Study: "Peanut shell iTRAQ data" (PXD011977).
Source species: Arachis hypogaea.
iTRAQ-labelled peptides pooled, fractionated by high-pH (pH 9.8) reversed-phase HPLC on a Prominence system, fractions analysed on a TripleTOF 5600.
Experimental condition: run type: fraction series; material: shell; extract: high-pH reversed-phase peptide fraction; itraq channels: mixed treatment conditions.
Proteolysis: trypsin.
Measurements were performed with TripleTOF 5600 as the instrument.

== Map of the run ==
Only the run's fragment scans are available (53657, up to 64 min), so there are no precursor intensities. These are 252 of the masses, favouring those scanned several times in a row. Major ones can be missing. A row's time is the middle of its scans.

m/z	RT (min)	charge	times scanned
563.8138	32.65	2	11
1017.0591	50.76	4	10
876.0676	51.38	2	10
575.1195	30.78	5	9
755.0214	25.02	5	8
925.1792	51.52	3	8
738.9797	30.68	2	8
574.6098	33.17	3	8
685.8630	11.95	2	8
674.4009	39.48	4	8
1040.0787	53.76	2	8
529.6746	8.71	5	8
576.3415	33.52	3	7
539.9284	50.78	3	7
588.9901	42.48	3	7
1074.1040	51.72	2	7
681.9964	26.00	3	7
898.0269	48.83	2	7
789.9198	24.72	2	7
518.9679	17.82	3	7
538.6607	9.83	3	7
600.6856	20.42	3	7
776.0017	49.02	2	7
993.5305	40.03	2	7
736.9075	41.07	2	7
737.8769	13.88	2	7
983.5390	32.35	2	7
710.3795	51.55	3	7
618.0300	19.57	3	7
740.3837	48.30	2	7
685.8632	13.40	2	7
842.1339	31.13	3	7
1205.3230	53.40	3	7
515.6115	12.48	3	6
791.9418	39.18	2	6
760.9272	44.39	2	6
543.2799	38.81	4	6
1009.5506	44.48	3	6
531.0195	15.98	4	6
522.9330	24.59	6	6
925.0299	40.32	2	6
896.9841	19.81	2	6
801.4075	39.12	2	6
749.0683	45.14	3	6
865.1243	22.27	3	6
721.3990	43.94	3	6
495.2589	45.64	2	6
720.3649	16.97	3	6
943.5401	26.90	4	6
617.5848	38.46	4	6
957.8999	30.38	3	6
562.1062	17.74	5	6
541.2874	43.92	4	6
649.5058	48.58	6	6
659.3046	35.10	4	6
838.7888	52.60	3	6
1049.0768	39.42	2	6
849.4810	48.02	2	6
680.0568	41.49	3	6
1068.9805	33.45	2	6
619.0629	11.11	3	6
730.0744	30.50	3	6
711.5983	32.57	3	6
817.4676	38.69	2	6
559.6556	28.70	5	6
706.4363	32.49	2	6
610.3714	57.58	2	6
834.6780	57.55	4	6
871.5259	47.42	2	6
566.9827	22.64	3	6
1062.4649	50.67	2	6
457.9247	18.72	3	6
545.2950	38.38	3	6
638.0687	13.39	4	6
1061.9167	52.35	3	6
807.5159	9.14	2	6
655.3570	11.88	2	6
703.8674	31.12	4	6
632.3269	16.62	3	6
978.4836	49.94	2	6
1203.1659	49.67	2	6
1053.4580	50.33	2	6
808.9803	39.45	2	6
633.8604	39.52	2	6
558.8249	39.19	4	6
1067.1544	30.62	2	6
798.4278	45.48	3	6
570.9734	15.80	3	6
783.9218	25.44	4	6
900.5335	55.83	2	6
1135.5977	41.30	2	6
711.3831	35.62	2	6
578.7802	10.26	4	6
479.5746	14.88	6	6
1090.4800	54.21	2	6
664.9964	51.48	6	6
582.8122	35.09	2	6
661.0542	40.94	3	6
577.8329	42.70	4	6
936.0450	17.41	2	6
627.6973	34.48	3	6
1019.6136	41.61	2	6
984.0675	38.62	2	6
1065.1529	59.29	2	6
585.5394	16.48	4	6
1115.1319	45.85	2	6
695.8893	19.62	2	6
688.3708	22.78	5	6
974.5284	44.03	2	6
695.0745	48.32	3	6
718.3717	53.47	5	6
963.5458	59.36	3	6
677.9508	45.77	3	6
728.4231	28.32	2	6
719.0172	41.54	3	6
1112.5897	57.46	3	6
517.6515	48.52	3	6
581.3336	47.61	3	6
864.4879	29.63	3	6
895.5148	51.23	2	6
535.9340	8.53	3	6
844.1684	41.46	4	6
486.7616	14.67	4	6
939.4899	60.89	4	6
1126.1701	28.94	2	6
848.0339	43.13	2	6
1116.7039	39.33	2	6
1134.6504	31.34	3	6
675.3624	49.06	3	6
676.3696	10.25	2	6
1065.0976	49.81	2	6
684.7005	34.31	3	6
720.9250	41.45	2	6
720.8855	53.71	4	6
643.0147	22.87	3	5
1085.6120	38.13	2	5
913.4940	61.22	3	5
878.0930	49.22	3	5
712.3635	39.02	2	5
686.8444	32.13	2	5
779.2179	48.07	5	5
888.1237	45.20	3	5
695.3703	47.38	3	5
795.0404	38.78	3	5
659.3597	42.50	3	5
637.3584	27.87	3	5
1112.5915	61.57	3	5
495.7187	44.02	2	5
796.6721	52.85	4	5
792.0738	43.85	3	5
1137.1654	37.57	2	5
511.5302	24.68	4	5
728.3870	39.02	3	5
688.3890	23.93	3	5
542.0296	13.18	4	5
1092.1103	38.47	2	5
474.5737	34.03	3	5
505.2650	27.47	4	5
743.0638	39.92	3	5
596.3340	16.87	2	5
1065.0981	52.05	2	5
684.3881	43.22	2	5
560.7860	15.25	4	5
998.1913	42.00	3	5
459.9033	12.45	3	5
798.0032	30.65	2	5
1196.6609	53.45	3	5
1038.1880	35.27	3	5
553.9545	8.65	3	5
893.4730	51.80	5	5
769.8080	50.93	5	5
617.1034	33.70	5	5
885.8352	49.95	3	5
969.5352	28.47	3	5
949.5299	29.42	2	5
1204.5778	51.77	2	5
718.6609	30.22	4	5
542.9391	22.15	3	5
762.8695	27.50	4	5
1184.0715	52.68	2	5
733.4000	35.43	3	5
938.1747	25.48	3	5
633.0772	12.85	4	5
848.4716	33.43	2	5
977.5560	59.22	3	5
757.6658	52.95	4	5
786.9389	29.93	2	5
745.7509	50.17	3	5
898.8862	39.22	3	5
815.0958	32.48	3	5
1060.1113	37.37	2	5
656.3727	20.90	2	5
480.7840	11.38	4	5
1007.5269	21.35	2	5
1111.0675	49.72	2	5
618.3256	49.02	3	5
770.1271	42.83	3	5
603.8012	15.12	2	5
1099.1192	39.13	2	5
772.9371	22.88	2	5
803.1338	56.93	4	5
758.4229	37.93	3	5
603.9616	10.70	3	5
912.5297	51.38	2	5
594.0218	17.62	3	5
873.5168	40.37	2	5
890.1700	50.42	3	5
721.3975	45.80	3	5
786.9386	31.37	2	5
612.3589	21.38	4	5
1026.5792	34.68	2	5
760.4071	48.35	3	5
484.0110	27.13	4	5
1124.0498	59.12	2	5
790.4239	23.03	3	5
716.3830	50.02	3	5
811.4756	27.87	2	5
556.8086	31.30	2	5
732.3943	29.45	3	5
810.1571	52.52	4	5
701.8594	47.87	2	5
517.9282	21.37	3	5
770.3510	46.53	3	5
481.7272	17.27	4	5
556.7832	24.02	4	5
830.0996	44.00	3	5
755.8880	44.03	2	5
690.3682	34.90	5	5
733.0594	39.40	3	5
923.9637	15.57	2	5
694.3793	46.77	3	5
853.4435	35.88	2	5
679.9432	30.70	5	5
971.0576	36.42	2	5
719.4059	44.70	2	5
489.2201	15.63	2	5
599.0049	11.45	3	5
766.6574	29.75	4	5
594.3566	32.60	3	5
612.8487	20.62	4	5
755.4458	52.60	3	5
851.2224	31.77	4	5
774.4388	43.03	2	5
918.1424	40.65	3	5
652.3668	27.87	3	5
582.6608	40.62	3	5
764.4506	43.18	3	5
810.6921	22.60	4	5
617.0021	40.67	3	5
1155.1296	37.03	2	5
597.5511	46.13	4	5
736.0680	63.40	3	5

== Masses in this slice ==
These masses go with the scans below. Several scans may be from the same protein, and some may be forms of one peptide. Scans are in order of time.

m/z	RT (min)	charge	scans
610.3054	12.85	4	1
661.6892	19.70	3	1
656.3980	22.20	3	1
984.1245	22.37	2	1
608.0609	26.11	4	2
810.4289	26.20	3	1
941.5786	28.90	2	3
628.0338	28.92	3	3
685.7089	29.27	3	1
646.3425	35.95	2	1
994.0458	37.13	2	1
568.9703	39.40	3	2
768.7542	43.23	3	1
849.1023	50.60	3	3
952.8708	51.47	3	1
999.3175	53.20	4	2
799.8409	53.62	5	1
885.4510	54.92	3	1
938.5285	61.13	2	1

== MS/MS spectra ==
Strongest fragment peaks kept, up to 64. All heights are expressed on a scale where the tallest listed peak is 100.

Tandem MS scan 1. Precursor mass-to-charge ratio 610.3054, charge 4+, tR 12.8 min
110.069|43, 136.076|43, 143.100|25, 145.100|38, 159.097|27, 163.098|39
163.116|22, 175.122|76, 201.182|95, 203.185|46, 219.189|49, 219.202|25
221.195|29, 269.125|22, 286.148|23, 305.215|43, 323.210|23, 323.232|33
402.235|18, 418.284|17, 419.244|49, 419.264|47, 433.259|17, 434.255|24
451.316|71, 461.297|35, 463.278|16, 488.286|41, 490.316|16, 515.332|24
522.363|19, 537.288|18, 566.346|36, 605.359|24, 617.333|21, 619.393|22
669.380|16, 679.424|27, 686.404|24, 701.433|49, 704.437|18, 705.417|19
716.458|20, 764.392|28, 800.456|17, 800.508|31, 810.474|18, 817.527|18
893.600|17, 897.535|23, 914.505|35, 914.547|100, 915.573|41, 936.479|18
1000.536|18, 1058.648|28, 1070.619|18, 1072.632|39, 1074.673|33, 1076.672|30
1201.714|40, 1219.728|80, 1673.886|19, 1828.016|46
Plausible peptides:
1. [+304.2054]-LHRPLHEQDEDFEALER: probable, 90%
From: Transcription elongation factor SPT5 (Ahy_A07g033903, A0A445CAI9)
Peak labels: 110.069 imm H | 175.122 y1 | 286.148 y2-18 | 305.215 tag ion | 461.297 b5^2 | 488.286 y4 | 617.333 y5 | 764.392 y6 | 1058.648 b6

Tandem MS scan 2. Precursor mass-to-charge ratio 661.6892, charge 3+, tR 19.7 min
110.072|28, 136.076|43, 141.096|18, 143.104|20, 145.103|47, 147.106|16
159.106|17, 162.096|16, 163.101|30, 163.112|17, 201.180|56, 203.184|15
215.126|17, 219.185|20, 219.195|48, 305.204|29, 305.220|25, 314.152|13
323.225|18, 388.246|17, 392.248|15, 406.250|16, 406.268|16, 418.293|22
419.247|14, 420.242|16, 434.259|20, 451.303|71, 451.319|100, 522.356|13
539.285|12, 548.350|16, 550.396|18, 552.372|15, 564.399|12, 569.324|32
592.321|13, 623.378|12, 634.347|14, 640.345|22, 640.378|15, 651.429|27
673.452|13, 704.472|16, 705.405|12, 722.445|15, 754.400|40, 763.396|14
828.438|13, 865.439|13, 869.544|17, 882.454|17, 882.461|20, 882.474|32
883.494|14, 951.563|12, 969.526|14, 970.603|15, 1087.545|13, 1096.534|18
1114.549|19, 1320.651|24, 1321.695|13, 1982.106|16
Plausible peptides:
1. [+304.2054]-TYANQMTFATVK[+304.2054]: confident, 99%
From: a variant or close relative of Serine carboxypeptidase-like (Ahy_A10g051290, A0A445BCE0)
Peak labels: 136.076 imm Y | 406.268 b1 | 451.319 y1 | 550.396 y2 | 569.324 b2 | 651.429 y3 | 704.472 y4-18 | 754.400 b4 | 865.439 b5-17 | 869.544 y5 | 882.461 b5 | 970.603 y6 | 1096.534 b7-18 | 1114.549 b7

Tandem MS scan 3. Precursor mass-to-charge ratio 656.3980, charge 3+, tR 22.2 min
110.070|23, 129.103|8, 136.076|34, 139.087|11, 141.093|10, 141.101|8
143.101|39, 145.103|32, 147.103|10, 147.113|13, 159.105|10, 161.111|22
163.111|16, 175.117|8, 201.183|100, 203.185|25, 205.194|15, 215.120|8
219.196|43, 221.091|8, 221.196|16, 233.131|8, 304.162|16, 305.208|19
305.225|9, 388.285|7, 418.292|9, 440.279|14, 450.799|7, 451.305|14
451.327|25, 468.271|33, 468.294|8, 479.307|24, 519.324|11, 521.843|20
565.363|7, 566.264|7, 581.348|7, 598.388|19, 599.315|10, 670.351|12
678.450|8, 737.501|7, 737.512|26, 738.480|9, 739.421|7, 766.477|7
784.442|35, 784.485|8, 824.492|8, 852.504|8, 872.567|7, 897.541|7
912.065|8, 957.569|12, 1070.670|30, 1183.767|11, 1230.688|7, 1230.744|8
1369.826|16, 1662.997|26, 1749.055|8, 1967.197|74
Plausible peptides:
1. [+304.2054]-K[+304.2054]YGLIGEFK[+304.2054]: confident, 99%
From: Xylose isomerase (Ahy_B03g064806, A0A445A0D9)
Peak labels: 136.076 imm Y | 450.799 b2^2 | 451.327 y1 | 479.307 b3^2 | 598.388 y2 | 737.512 b1 | 784.442 y4 | 872.567 a2 | 897.541 y5 | 1070.670 b4 | 1183.767 b5 | 1230.688 y8 | 1369.826 b7

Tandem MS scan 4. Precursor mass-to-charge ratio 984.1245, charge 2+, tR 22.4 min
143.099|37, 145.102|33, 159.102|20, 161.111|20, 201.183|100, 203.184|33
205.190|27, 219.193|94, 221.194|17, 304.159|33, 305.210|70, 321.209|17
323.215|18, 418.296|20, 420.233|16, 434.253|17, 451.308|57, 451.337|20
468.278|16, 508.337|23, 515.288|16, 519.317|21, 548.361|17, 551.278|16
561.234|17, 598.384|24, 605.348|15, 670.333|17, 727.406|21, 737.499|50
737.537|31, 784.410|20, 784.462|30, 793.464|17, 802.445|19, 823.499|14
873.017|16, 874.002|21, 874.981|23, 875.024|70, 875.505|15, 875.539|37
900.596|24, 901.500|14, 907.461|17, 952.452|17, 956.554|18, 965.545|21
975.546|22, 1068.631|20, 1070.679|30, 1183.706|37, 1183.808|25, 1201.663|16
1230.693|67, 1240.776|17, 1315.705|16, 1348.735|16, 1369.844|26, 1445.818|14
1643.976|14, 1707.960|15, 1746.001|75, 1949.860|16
The same neutral mass as scan 3, at another charge and at about the same time. The peaks in common include that scan's b1, b4, b7, y2 and y8.
Plausible peptides:
1. [+304.2054]-K[+304.2054]YGLIGEFK[+304.2054]: probable, 90%
From: Xylose isomerase (Ahy_B03g064806, A0A445A0D9)
Peak labels: 305.210 tag ion | 598.384 y2 | 737.499 b1 | 784.462 y4 | 1070.679 b4 | 1230.693 y8 | 1240.776 b6 | 1369.844 b7

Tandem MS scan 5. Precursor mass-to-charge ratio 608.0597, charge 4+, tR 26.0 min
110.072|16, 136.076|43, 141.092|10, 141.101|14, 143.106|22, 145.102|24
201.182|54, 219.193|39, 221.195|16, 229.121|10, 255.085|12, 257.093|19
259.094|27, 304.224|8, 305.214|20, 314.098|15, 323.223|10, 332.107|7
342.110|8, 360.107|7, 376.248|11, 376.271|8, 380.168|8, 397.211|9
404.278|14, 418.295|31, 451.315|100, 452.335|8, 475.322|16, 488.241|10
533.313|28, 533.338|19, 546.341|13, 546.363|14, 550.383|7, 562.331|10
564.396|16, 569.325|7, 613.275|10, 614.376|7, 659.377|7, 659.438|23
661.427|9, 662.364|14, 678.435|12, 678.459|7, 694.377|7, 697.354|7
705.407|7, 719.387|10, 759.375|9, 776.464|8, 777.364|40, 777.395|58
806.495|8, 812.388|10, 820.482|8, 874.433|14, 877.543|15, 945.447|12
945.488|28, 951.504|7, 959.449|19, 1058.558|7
Plausible peptides:
1. [+304.2054]-LDEDPALDSEYAQNLK[+304.2054]: confident, 99%
From: Peroxidase (Ahy_B08g093731, A0A444Y6R0)
Peak labels: 136.076 imm Y | 314.098 int(DSE-18) | 332.107 int(DSE) | 418.295 b1 | 451.315 y1 | 533.313 b2 | 564.396 y2 | 613.275 int(PALDSE) | 661.427 y3-17 | 662.364 b3 | 678.435 y3 | 759.375 b4-18 | 777.395 b4 | 806.495 y4 | 874.433 b5 | 877.543 y5 | 945.488 b6 | 1058.558 b7

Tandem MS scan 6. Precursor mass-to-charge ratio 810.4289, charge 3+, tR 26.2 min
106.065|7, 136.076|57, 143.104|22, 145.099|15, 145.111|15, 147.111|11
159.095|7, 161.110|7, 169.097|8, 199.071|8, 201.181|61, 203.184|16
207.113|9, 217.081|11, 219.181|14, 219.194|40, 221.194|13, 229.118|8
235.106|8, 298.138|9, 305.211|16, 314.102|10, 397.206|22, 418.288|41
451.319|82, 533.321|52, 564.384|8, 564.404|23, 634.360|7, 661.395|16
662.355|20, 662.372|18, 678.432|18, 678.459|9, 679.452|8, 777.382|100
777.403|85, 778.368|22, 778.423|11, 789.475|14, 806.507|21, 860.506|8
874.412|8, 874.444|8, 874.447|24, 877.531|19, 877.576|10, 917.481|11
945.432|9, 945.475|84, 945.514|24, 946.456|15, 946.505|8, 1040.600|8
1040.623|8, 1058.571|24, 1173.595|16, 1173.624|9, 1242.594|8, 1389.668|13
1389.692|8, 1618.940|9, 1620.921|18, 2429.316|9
Same neutral mass as scan 5, at another charge and at about the same time. The peaks in common include that scan's b5, b6, b7, y1, y2, y3, y4 and y5.
Plausible peptides:
1. [+304.2054]-LDEDPALDSEYAQNLK[+304.2054]: confident, 99%
From: Peroxidase (Ahy_B08g093731, A0A444Y6R0)
Peak labels: 136.076 imm Y | 169.097 int(PA) | 199.071 int(SE-18) | 207.113 int(YA-28) | 217.081 int(SE) | 229.118 int(LD) | 235.106 int(YA) | 305.211 tag ion | 397.206 int(DPAL) | 451.319 y1 | 533.321 b2 | 564.404 y2 | 634.360 a3 | 662.372 b3 | 678.432 y3 | 777.403 b4 | 778.423 y11^2 | 789.475 y4-17 | 806.507 y4 | 860.506 y5-17 | 874.447 b5 | 877.531 y5 | 945.475 b6 | 1040.600 y6 | 1058.571 b7 | 1173.595 b8 | 1242.594 b9-18 | 1389.668 b10

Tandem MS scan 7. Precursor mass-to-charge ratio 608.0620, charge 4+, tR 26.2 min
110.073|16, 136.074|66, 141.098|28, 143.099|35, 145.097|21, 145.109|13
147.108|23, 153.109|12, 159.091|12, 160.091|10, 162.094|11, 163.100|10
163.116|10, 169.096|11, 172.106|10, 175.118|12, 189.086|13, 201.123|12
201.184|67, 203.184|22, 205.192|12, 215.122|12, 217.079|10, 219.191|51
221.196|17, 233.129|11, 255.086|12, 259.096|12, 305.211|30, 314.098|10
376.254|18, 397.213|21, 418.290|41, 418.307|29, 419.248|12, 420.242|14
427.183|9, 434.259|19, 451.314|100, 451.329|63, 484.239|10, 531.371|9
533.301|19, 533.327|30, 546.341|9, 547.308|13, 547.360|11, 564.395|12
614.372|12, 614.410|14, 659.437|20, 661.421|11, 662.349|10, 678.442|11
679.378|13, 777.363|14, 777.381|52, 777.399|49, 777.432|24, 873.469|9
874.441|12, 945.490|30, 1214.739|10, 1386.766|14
The same precursor as scan 5 and at about the same time. Recurring here: that scan's b1, b4, b5, b6, y1, y2 and y3.
Plausible peptides:
1. [+304.2054]-LDEDPALDSEYAQNLK[+304.2054]: confident, 99%
From: Peroxidase (Ahy_B08g093731, A0A444Y6R0)
Peak labels: 136.074 imm Y | 305.211 tag ion | 418.290 b1 | 451.314 y1 | 484.239 int(PALDS) | 533.327 b2 | 564.395 y2 | 661.421 y3-17 | 678.442 y3 | 777.399 b4 | 874.441 b5 | 945.490 b6

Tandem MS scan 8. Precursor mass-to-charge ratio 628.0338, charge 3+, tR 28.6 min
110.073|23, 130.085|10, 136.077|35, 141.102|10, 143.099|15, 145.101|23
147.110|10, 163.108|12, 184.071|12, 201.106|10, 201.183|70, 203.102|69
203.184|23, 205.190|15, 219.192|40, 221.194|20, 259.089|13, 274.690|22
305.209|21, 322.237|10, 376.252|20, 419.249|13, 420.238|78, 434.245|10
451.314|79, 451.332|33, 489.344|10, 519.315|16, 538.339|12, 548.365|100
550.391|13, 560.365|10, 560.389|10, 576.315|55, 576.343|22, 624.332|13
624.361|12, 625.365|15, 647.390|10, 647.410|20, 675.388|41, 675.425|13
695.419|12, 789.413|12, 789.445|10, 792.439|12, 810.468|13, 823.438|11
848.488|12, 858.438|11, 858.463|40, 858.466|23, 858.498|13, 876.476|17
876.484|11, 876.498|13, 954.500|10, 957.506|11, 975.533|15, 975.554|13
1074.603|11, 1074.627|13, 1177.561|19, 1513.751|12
Plausible peptides:
1. [+304.2054]-DVGVNSVVLFPK[+304.2054]: confident, 99%
From: Delta-aminolevulinic acid dehydratase (Ahy_A07g033747, A0A445CA05)
Peak labels: 274.690 y2^2 | 305.209 tag ion | 420.238 b1 | 451.314 y1 | 519.315 b2 | 538.339 y7-18^2 | 548.365 y2 | 675.388 b4 | 789.445 b5 | 858.463 b6-18 | 876.476 b6 | 975.533 b7 | 1074.603 b8

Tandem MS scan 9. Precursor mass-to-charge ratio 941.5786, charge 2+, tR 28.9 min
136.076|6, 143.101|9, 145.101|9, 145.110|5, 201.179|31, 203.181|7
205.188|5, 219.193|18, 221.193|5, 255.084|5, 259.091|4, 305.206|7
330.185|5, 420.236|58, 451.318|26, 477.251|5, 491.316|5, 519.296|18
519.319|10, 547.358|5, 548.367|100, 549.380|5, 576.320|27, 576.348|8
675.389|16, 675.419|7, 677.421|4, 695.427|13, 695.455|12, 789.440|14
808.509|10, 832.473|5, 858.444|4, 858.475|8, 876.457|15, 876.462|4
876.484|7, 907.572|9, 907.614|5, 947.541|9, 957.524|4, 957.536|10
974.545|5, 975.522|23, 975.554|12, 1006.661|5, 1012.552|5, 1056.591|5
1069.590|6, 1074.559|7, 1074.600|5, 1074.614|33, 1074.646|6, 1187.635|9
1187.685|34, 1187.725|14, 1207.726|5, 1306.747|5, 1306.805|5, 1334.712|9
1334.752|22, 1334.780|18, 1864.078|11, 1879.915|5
Same neutral mass as scan 8, in a different charge state and at about the same time. Recurring here: that scan's b1, b4, b5, b6, b7, b8, y1 and y2.
Plausible peptides:
1. [+304.2054]-DVGVNSVVLFPK[+304.2054]: confident, 99%
From: Delta-aminolevulinic acid dehydratase (Ahy_A07g033747, A0A445CA05)
Peak labels: 420.236 b1 | 451.318 y1 | 491.316 a2 | 519.296 b2 | 547.358 y7^2 | 548.367 y2 | 576.320 b3 | 675.389 b4 | 677.421 y3-18 | 695.427 y3 | 789.440 b5 | 808.509 y4 | 858.475 b6-18 | 876.462 b6 | 907.572 y5 | 947.541 a7 | 957.536 b7-18 | 975.554 b7 | 1006.661 y6 | 1056.591 b8-18 | 1074.614 b8 | 1187.685 b9 | 1207.726 y8 | 1306.805 y9 | 1334.752 b10

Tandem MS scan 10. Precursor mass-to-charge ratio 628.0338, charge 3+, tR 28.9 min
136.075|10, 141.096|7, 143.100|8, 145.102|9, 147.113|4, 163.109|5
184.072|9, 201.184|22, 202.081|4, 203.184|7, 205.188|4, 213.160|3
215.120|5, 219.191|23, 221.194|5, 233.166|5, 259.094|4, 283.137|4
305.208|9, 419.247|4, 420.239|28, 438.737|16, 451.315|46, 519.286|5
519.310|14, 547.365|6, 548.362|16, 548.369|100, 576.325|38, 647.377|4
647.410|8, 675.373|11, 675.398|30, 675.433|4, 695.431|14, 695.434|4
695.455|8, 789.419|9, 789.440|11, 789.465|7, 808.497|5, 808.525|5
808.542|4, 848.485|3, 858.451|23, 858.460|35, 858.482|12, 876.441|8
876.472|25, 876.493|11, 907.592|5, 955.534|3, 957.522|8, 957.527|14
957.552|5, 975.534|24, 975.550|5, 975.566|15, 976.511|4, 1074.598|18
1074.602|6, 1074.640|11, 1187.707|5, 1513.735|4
The same precursor as scan 8 and at about the same time. The peaks in common include that scan's b2, b4, b5, b6, b7, b8, y1 and y2.
Plausible peptides:
1. [+304.2054]-DVGVNSVVLFPK[+304.2054]: confident, 99%
From: Delta-aminolevulinic acid dehydratase (Ahy_A07g033747, A0A445CA05)
Peak labels: 184.072 int(NS-18) | 202.081 int(NS) | 213.160 int(VL) | 420.239 b1 | 451.315 y1 | 519.310 b2 | 548.369 y2 | 576.325 b3 | 675.398 b4 | 695.434 y3 | 789.440 b5 | 808.525 y4 | 858.460 b6-18 | 876.472 b6 | 907.592 y5 | 957.527 b7-18 | 975.534 b7 | 1074.602 b8 | 1187.707 b9

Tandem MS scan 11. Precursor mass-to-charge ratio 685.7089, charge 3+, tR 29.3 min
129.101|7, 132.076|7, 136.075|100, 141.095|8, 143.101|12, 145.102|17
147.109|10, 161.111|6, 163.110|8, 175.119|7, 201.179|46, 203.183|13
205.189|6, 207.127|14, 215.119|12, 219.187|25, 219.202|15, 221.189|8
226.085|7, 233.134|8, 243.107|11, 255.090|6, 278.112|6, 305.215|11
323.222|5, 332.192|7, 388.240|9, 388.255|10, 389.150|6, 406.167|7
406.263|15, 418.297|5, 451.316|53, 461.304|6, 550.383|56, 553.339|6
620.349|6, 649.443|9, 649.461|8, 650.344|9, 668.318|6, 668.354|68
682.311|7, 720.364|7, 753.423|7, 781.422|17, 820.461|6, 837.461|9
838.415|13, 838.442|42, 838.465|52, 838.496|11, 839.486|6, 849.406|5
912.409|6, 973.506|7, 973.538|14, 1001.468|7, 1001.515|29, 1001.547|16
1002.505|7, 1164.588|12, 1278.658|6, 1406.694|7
Plausible peptides:
1. [+304.2054]-TFDLGYYNQVVK[+304.2054]: confident, 99%
From: Peroxidase (Ahy_B08g093731, A0A444Y6R0)
Peak labels: 136.075 imm Y | 243.107 int(NQ) | 278.112 int(YN) | 305.215 tag ion | 406.263 b1 | 451.316 y1 | 550.383 y2 | 553.339 b2 | 649.461 y3 | 650.344 b3-18 | 668.354 b3 | 820.461 b5-18 | 838.465 b5 | 973.538 a6 | 1001.515 b6 | 1164.588 b7 | 1406.694 b9

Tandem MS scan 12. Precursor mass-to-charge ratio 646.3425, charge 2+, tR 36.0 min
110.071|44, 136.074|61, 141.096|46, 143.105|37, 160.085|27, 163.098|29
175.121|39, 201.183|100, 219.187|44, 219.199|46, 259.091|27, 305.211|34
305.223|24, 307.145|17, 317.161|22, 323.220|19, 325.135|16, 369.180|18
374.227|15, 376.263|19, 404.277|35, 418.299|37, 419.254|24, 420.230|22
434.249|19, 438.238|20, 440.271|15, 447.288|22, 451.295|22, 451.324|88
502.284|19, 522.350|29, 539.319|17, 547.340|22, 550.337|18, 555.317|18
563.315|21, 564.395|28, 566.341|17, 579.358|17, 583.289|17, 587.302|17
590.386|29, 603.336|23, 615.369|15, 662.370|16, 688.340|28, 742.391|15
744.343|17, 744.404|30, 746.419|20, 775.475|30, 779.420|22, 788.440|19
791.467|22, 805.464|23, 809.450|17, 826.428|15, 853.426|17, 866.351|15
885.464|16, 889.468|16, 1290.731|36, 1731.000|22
Plausible peptides: no reliable match

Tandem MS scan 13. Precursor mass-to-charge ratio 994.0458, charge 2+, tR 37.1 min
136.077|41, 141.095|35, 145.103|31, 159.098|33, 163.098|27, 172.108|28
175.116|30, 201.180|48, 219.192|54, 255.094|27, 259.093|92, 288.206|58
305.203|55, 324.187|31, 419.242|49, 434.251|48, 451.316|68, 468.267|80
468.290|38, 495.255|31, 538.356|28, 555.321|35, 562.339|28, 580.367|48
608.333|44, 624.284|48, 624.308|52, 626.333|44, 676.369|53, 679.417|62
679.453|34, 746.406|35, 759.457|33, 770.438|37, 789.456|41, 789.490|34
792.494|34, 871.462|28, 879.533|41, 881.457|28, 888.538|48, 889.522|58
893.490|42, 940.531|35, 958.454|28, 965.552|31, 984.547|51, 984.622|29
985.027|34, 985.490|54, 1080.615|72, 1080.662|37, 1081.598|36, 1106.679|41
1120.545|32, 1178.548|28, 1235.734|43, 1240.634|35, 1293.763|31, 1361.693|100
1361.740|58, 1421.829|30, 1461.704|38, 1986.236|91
Plausible peptides:
1. [+304.2054]-YSAPIEEFGNTLVSR: probable, 90%
From: O-fucosyltransferase family protein (Ahy_A01g001698, A0A445EPE9)
Peak labels: 136.077 imm Y | 175.116 y1 | 468.267 b1 | 608.333 b3-18 | 624.308 y11-17^2 | 626.333 b3 | 746.406 y7 | 893.490 y8 | 985.027 prec-18^2 | 985.490 prec-17^2 | 1361.693 y12

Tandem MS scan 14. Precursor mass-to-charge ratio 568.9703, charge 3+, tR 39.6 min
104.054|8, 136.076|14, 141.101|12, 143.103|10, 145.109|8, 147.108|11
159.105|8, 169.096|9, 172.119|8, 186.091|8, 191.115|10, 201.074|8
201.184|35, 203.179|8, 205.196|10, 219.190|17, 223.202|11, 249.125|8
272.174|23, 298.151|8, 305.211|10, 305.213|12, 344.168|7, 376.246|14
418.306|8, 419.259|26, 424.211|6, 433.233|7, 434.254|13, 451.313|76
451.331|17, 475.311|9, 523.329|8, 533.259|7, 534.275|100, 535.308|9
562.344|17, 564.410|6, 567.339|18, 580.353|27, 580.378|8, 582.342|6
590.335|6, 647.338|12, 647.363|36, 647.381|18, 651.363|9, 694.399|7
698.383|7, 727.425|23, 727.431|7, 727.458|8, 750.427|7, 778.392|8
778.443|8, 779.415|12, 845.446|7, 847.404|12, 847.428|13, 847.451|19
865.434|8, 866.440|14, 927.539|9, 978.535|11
Plausible peptides:
1. [+304.2054]-ETAVC[+57.0215]LM[+15.9949]Q[+0.9840]K[+304.2054]: probable, 90%
2. [+304.2054]-ETAVC[+57.0215]LM[+15.9949]QK[+304.2054] selected as M+1: unlikely, 10%
From: Transcription elongation factor SPT5 (Ahy_A07g033903, A0A445CAI9)
Peak labels, assuming the first: 104.054 imm M | 305.211 tag ion | 434.254 b1 | 451.313 y1 | 535.308 b2 | 562.344 y2-18 | 580.353 y2 | 847.428 b5-18 | 865.434 b5 | 978.535 b6

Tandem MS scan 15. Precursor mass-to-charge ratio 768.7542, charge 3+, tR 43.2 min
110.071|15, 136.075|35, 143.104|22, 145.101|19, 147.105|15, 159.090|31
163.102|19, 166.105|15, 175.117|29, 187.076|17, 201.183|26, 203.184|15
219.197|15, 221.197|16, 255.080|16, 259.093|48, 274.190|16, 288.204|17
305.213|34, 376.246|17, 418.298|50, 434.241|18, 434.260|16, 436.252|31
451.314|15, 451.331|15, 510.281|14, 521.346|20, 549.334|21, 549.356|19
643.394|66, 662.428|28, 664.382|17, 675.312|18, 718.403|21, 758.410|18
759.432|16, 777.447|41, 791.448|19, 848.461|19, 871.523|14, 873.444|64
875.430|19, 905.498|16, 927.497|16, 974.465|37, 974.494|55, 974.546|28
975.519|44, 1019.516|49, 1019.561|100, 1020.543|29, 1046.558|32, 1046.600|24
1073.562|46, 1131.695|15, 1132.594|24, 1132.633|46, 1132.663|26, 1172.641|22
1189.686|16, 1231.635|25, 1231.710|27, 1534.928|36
Plausible peptides:
1. [+304.2054]-MLLDAGGGIVVTN[+0.9840]DGNAILR: confident, 98%
From: T-complex protein 1 subunit gamma (Ahy_B09g097473, A0A444XPS3)
Peak labels: 175.117 y1 | 288.204 y2 | 305.213 tag ion | 436.252 b1 | 521.346 a2 | 549.334 b2 | 643.394 y6 | 662.428 b3 | 758.410 y7 | 759.432 b4-18 | 777.447 b4 | 873.444 y8 | 905.498 b6 | 974.494 y9 | 1019.561 b8 | 1073.562 y10 | 1132.633 b9 | 1172.641 y11 | 1231.710 b10

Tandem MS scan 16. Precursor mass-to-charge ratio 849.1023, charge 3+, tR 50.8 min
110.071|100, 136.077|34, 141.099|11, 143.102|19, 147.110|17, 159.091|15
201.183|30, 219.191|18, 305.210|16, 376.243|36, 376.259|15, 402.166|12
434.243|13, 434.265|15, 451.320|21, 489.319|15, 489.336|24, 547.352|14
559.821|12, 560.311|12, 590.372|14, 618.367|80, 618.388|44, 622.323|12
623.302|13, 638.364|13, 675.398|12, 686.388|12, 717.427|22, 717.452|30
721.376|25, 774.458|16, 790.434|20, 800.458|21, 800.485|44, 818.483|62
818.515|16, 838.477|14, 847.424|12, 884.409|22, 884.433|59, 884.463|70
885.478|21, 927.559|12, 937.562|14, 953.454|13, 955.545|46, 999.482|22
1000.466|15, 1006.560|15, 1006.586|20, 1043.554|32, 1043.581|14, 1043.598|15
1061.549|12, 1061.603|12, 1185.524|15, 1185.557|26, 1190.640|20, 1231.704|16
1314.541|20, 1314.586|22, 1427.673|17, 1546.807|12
Plausible peptides:
1. [+304.2054]-ALEVTHYLEGEN[+0.9840]YVFWGGR: confident, 99%
From: Xylose isomerase (Ahy_B03g064806, A0A445A0D9)
Peak labels: 110.071 imm H | 136.077 imm Y | 159.091 imm W | 376.243 b1 | 489.336 b2 | 559.821 b7^2 | 590.372 a3 | 618.367 b3 | 717.452 b4 | 721.376 y6 | 800.485 b5-18 | 818.483 b5 | 884.433 y7 | 927.559 a6 | 955.545 b6 | 999.482 y8 | 1185.524 y10 | 1231.704 b8 | 1314.586 y11 | 1427.673 y12 | 1546.807 b11

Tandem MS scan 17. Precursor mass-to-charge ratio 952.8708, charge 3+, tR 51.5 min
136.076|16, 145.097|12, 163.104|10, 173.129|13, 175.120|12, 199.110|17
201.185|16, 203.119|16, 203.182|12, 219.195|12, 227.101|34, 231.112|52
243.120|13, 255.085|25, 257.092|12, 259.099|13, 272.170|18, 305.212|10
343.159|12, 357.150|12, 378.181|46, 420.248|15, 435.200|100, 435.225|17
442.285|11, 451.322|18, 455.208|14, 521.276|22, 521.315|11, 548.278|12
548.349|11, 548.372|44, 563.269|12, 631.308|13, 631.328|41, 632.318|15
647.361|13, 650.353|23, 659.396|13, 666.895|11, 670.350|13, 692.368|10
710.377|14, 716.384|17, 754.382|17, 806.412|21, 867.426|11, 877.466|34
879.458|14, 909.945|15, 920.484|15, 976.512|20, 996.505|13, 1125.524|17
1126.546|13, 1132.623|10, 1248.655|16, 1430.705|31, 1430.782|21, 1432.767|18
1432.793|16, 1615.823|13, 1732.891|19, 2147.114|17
Plausible peptides:
1. [+304.2054]-DLNSFDEITSGIATANILEPK[+304.2054]: probable, 90%
From: Serine carboxypeptidase-like (Ahy_A10g051290, A0A445BCE0)
Peak labels: 305.212 tag ion | 451.322 y1 | 548.372 y2 | 647.361 b3 | 659.396 y3-18 | 716.384 b4-18 | 996.505 b6 | 1125.524 b7

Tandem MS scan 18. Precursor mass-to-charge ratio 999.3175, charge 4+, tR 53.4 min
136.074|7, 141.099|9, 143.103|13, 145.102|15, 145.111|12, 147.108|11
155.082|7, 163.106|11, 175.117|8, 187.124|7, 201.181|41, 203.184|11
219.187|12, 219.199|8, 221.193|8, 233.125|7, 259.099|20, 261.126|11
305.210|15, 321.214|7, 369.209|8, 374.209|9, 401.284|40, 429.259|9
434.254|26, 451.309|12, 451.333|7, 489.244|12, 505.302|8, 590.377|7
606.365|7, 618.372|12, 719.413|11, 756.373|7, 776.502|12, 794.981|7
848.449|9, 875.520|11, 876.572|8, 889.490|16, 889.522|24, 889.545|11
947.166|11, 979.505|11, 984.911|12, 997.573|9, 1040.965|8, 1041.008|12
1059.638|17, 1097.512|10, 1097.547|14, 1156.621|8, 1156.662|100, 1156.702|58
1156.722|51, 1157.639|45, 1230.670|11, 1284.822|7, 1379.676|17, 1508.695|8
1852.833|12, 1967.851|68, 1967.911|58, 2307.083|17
Plausible peptides:
1. [+304.2054]-EALTEMREDESEGADILLVK[+304.2054]PGLPYLDIIR: confident, 99%
From: Delta-aminolevulinic acid dehydratase (Ahy_A07g033747, A0A445CA05)
Peak labels: 136.074 imm Y | 175.117 y1 | 305.210 tag ion | 401.284 y3 | 434.254 b1 | 505.302 b2 | 590.377 a3 | 618.372 b3 | 719.413 b4 | 794.981 y11^2 | 848.449 b5 | 889.522 y7 | 979.505 b6 | 1040.965 b16^2 | 1059.638 y9 | 1097.512 b17^2 | 1156.662 y10 | 1379.676 b9 | 1508.695 b10 | 1852.833 b14 | 1967.851 b15 | 2307.083 b18

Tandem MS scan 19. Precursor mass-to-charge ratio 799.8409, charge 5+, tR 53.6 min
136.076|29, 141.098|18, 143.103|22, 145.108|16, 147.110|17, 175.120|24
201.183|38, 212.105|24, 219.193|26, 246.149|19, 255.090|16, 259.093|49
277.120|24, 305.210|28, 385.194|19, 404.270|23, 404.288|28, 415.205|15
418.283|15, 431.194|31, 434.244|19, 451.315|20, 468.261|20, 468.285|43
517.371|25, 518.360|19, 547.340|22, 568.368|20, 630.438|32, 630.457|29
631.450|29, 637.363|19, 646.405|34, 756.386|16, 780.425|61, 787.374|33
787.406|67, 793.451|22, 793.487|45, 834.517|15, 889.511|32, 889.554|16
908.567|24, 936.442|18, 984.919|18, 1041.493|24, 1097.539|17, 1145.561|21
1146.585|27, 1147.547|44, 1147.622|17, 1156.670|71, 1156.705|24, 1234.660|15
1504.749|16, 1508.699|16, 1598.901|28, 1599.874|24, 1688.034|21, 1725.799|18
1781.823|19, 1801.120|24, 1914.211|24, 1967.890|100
Plausible peptides:
1. [+304.2054]-EALTEMREDESEGADILLVK[+304.2054]PGLPYLDIIR selected as M+1: likely, 70%
2. other: unlikely, 30%
From: Delta-aminolevulinic acid dehydratase (Ahy_A07g033747, A0A445CA05), if the peptide is right
Peak labels: 136.076 imm Y | 175.120 y1 | 305.210 tag ion | 889.511 y7 | 1097.539 b17^2 | 1145.561 b18-17^2 | 1156.670 y10 | 1508.699 b10 | 1688.034 y12 | 1781.823 b13 | 1801.120 y13 | 1914.211 y14 | 1967.890 b15

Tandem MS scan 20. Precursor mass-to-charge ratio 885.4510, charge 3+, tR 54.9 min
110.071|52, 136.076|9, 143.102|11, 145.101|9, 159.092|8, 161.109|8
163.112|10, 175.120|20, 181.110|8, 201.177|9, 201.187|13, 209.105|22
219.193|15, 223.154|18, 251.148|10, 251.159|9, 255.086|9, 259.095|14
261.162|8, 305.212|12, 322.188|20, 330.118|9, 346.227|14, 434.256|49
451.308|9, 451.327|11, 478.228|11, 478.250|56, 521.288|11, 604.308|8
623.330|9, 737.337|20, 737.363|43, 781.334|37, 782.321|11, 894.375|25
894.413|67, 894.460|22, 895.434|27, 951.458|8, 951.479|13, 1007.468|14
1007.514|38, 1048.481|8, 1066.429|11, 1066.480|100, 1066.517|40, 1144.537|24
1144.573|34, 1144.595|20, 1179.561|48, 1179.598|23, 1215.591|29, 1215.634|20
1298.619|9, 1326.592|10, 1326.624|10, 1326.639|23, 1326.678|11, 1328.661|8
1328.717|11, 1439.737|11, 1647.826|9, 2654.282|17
Plausible peptides:
1. [+304.2054]-ESTDVDDLFIAHIIGMDTMAR: confident, 99%
From: a variant or close relative of Xylose isomerase (Ahy_B03g064806, A0A445A0D9)
Peak labels: 110.071 imm H | 175.120 y1 | 181.110 int(AH-28) | 209.105 int(AH) | 261.162 int(LF) | 305.212 tag ion | 322.188 int(IAH) | 434.256 b1 | 478.250 y4 | 521.288 b2 | 737.363 b4 | 781.334 y7 | 894.413 y8 | 951.458 b6 | 1007.514 y9 | 1048.481 b7-18 | 1066.480 b7 | 1144.573 y10 | 1179.561 b8 | 1215.591 y11 | 1326.639 b9 | 1328.661 y12 | 1439.737 b10 | 1647.826 b12

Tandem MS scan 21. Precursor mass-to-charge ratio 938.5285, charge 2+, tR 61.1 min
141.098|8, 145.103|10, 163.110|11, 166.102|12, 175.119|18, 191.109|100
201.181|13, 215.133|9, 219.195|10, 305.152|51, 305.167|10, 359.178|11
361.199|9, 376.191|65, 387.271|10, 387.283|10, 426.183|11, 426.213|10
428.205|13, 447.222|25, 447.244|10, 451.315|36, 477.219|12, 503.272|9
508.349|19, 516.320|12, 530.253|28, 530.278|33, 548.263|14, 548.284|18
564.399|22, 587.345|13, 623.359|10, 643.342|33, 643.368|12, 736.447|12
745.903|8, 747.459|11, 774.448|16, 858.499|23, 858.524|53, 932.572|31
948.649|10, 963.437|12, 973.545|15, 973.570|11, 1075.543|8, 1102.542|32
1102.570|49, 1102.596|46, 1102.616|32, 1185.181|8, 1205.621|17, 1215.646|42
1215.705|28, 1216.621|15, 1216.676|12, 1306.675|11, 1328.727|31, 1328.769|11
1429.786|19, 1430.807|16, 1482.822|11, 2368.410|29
Plausible peptides:
1. [+304.2054]-AATLIEDGTLAELVR: confident, 99%
From: Xylose isomerase (Ahy_B03g064806, A0A445A0D9)
Peak labels: 175.119 y1 | 387.271 y3 | 516.320 y4 | 587.345 y5 | 858.499 y8 | 973.545 y9 | 1102.570 y10 | 1215.646 y11 | 1328.727 y12 | 1429.786 y13 | 1482.822 y14-18

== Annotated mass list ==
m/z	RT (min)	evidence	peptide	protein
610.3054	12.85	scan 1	[+304.2054]-LHRPLHEQDEDFEALER	Transcription elongation factor SPT5 (A0A445CAI9)
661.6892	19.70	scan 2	[+304.2054]-TYANQMTFATVK[+304.2054]	a variant or close relative of Serine carboxypeptidase-like (A0A445BCE0)
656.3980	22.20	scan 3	[+304.2054]-K[+304.2054]YGLIGEFK[+304.2054]	Xylose isomerase (A0A445A0D9)
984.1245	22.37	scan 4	[+304.2054]-K[+304.2054]YGLIGEFK[+304.2054]	Xylose isomerase (A0A445A0D9)
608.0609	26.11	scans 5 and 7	[+304.2054]-LDEDPALDSEYAQNLK[+304.2054]	Peroxidase (A0A444Y6R0)
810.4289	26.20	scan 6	[+304.2054]-LDEDPALDSEYAQNLK[+304.2054]	Peroxidase (A0A444Y6R0)
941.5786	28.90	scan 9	[+304.2054]-DVGVNSVVLFPK[+304.2054]	Delta-aminolevulinic acid dehydratase (A0A445CA05)
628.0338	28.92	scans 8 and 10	[+304.2054]-DVGVNSVVLFPK[+304.2054]	Delta-aminolevulinic acid dehydratase (A0A445CA05)
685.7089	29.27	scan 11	[+304.2054]-TFDLGYYNQVVK[+304.2054]	Peroxidase (A0A444Y6R0)
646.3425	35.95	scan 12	unknown	-
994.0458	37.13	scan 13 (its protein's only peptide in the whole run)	[+304.2054]-YSAPIEEFGNTLVSR	O-fucosyltransferase family protein (A0A445EPE9) (rests on one peptide)
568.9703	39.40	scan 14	[+304.2054]-ETAVC[+57.0215]LM[+15.9949]Q[+0.9840]K[+304.2054]	Transcription elongation factor SPT5 (A0A445CAI9)
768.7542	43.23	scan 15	[+304.2054]-MLLDAGGGIVVTN[+0.9840]DGNAILR	T-complex protein 1 subunit gamma (A0A444XPS3)
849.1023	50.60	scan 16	[+304.2054]-ALEVTHYLEGEN[+0.9840]YVFWGGR	Xylose isomerase (A0A445A0D9)
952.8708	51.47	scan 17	[+304.2054]-DLNSFDEITSGIATANILEPK[+304.2054]	Serine carboxypeptidase-like (A0A445BCE0)
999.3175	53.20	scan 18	[+304.2054]-EALTEMREDESEGADILLVK[+304.2054]PGLPYLDIIR	Delta-aminolevulinic acid dehydratase (A0A445CA05)
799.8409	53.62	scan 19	[+304.2054]-EALTEMREDESEGADILLVK[+304.2054]PGLPYLDIIR selected as M+1 (uncertain)	Delta-aminolevulinic acid dehydratase (A0A445CA05), if the peptide is right
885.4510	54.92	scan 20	[+304.2054]-ESTDVDDLFIAHIIGMDTMAR	a variant or close relative of Xylose isomerase (A0A445A0D9)
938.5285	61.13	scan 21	[+304.2054]-AATLIEDGTLAELVR	Xylose isomerase (A0A445A0D9)

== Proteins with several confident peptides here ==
- Scans 1 and 14: 2 peptides of Transcription elongation factor SPT5 (Ahy_A07g033903, A0A445CAI9). These scans cover residues 641-657 and 703-711 of its 1542 residues.
- Scans 2 and 17: 2 peptides of Serine carboxypeptidase-like (Ahy_A10g051290, A0A445BCE0) or of its close relatives.
- Scans 3, 4, 16, 20 and 21: 4 peptides of Xylose isomerase (Ahy_B03g064806, A0A445A0D9) or of its close relatives.
- Scans 5, 6, 7 and 11: 2 peptides of Peroxidase (Ahy_B08g093731, A0A444Y6R0). These scans cover residues 213-228 and 251-262 of its 327 residues.
- Scans 8, 9, 10 and 18: 2 peptides of Delta-aminolevulinic acid dehydratase (Ahy_A07g033747, A0A445CA05). These scans cover residues 181-192 and 343-372 of its 441 residues. Scan 19 may belong here too.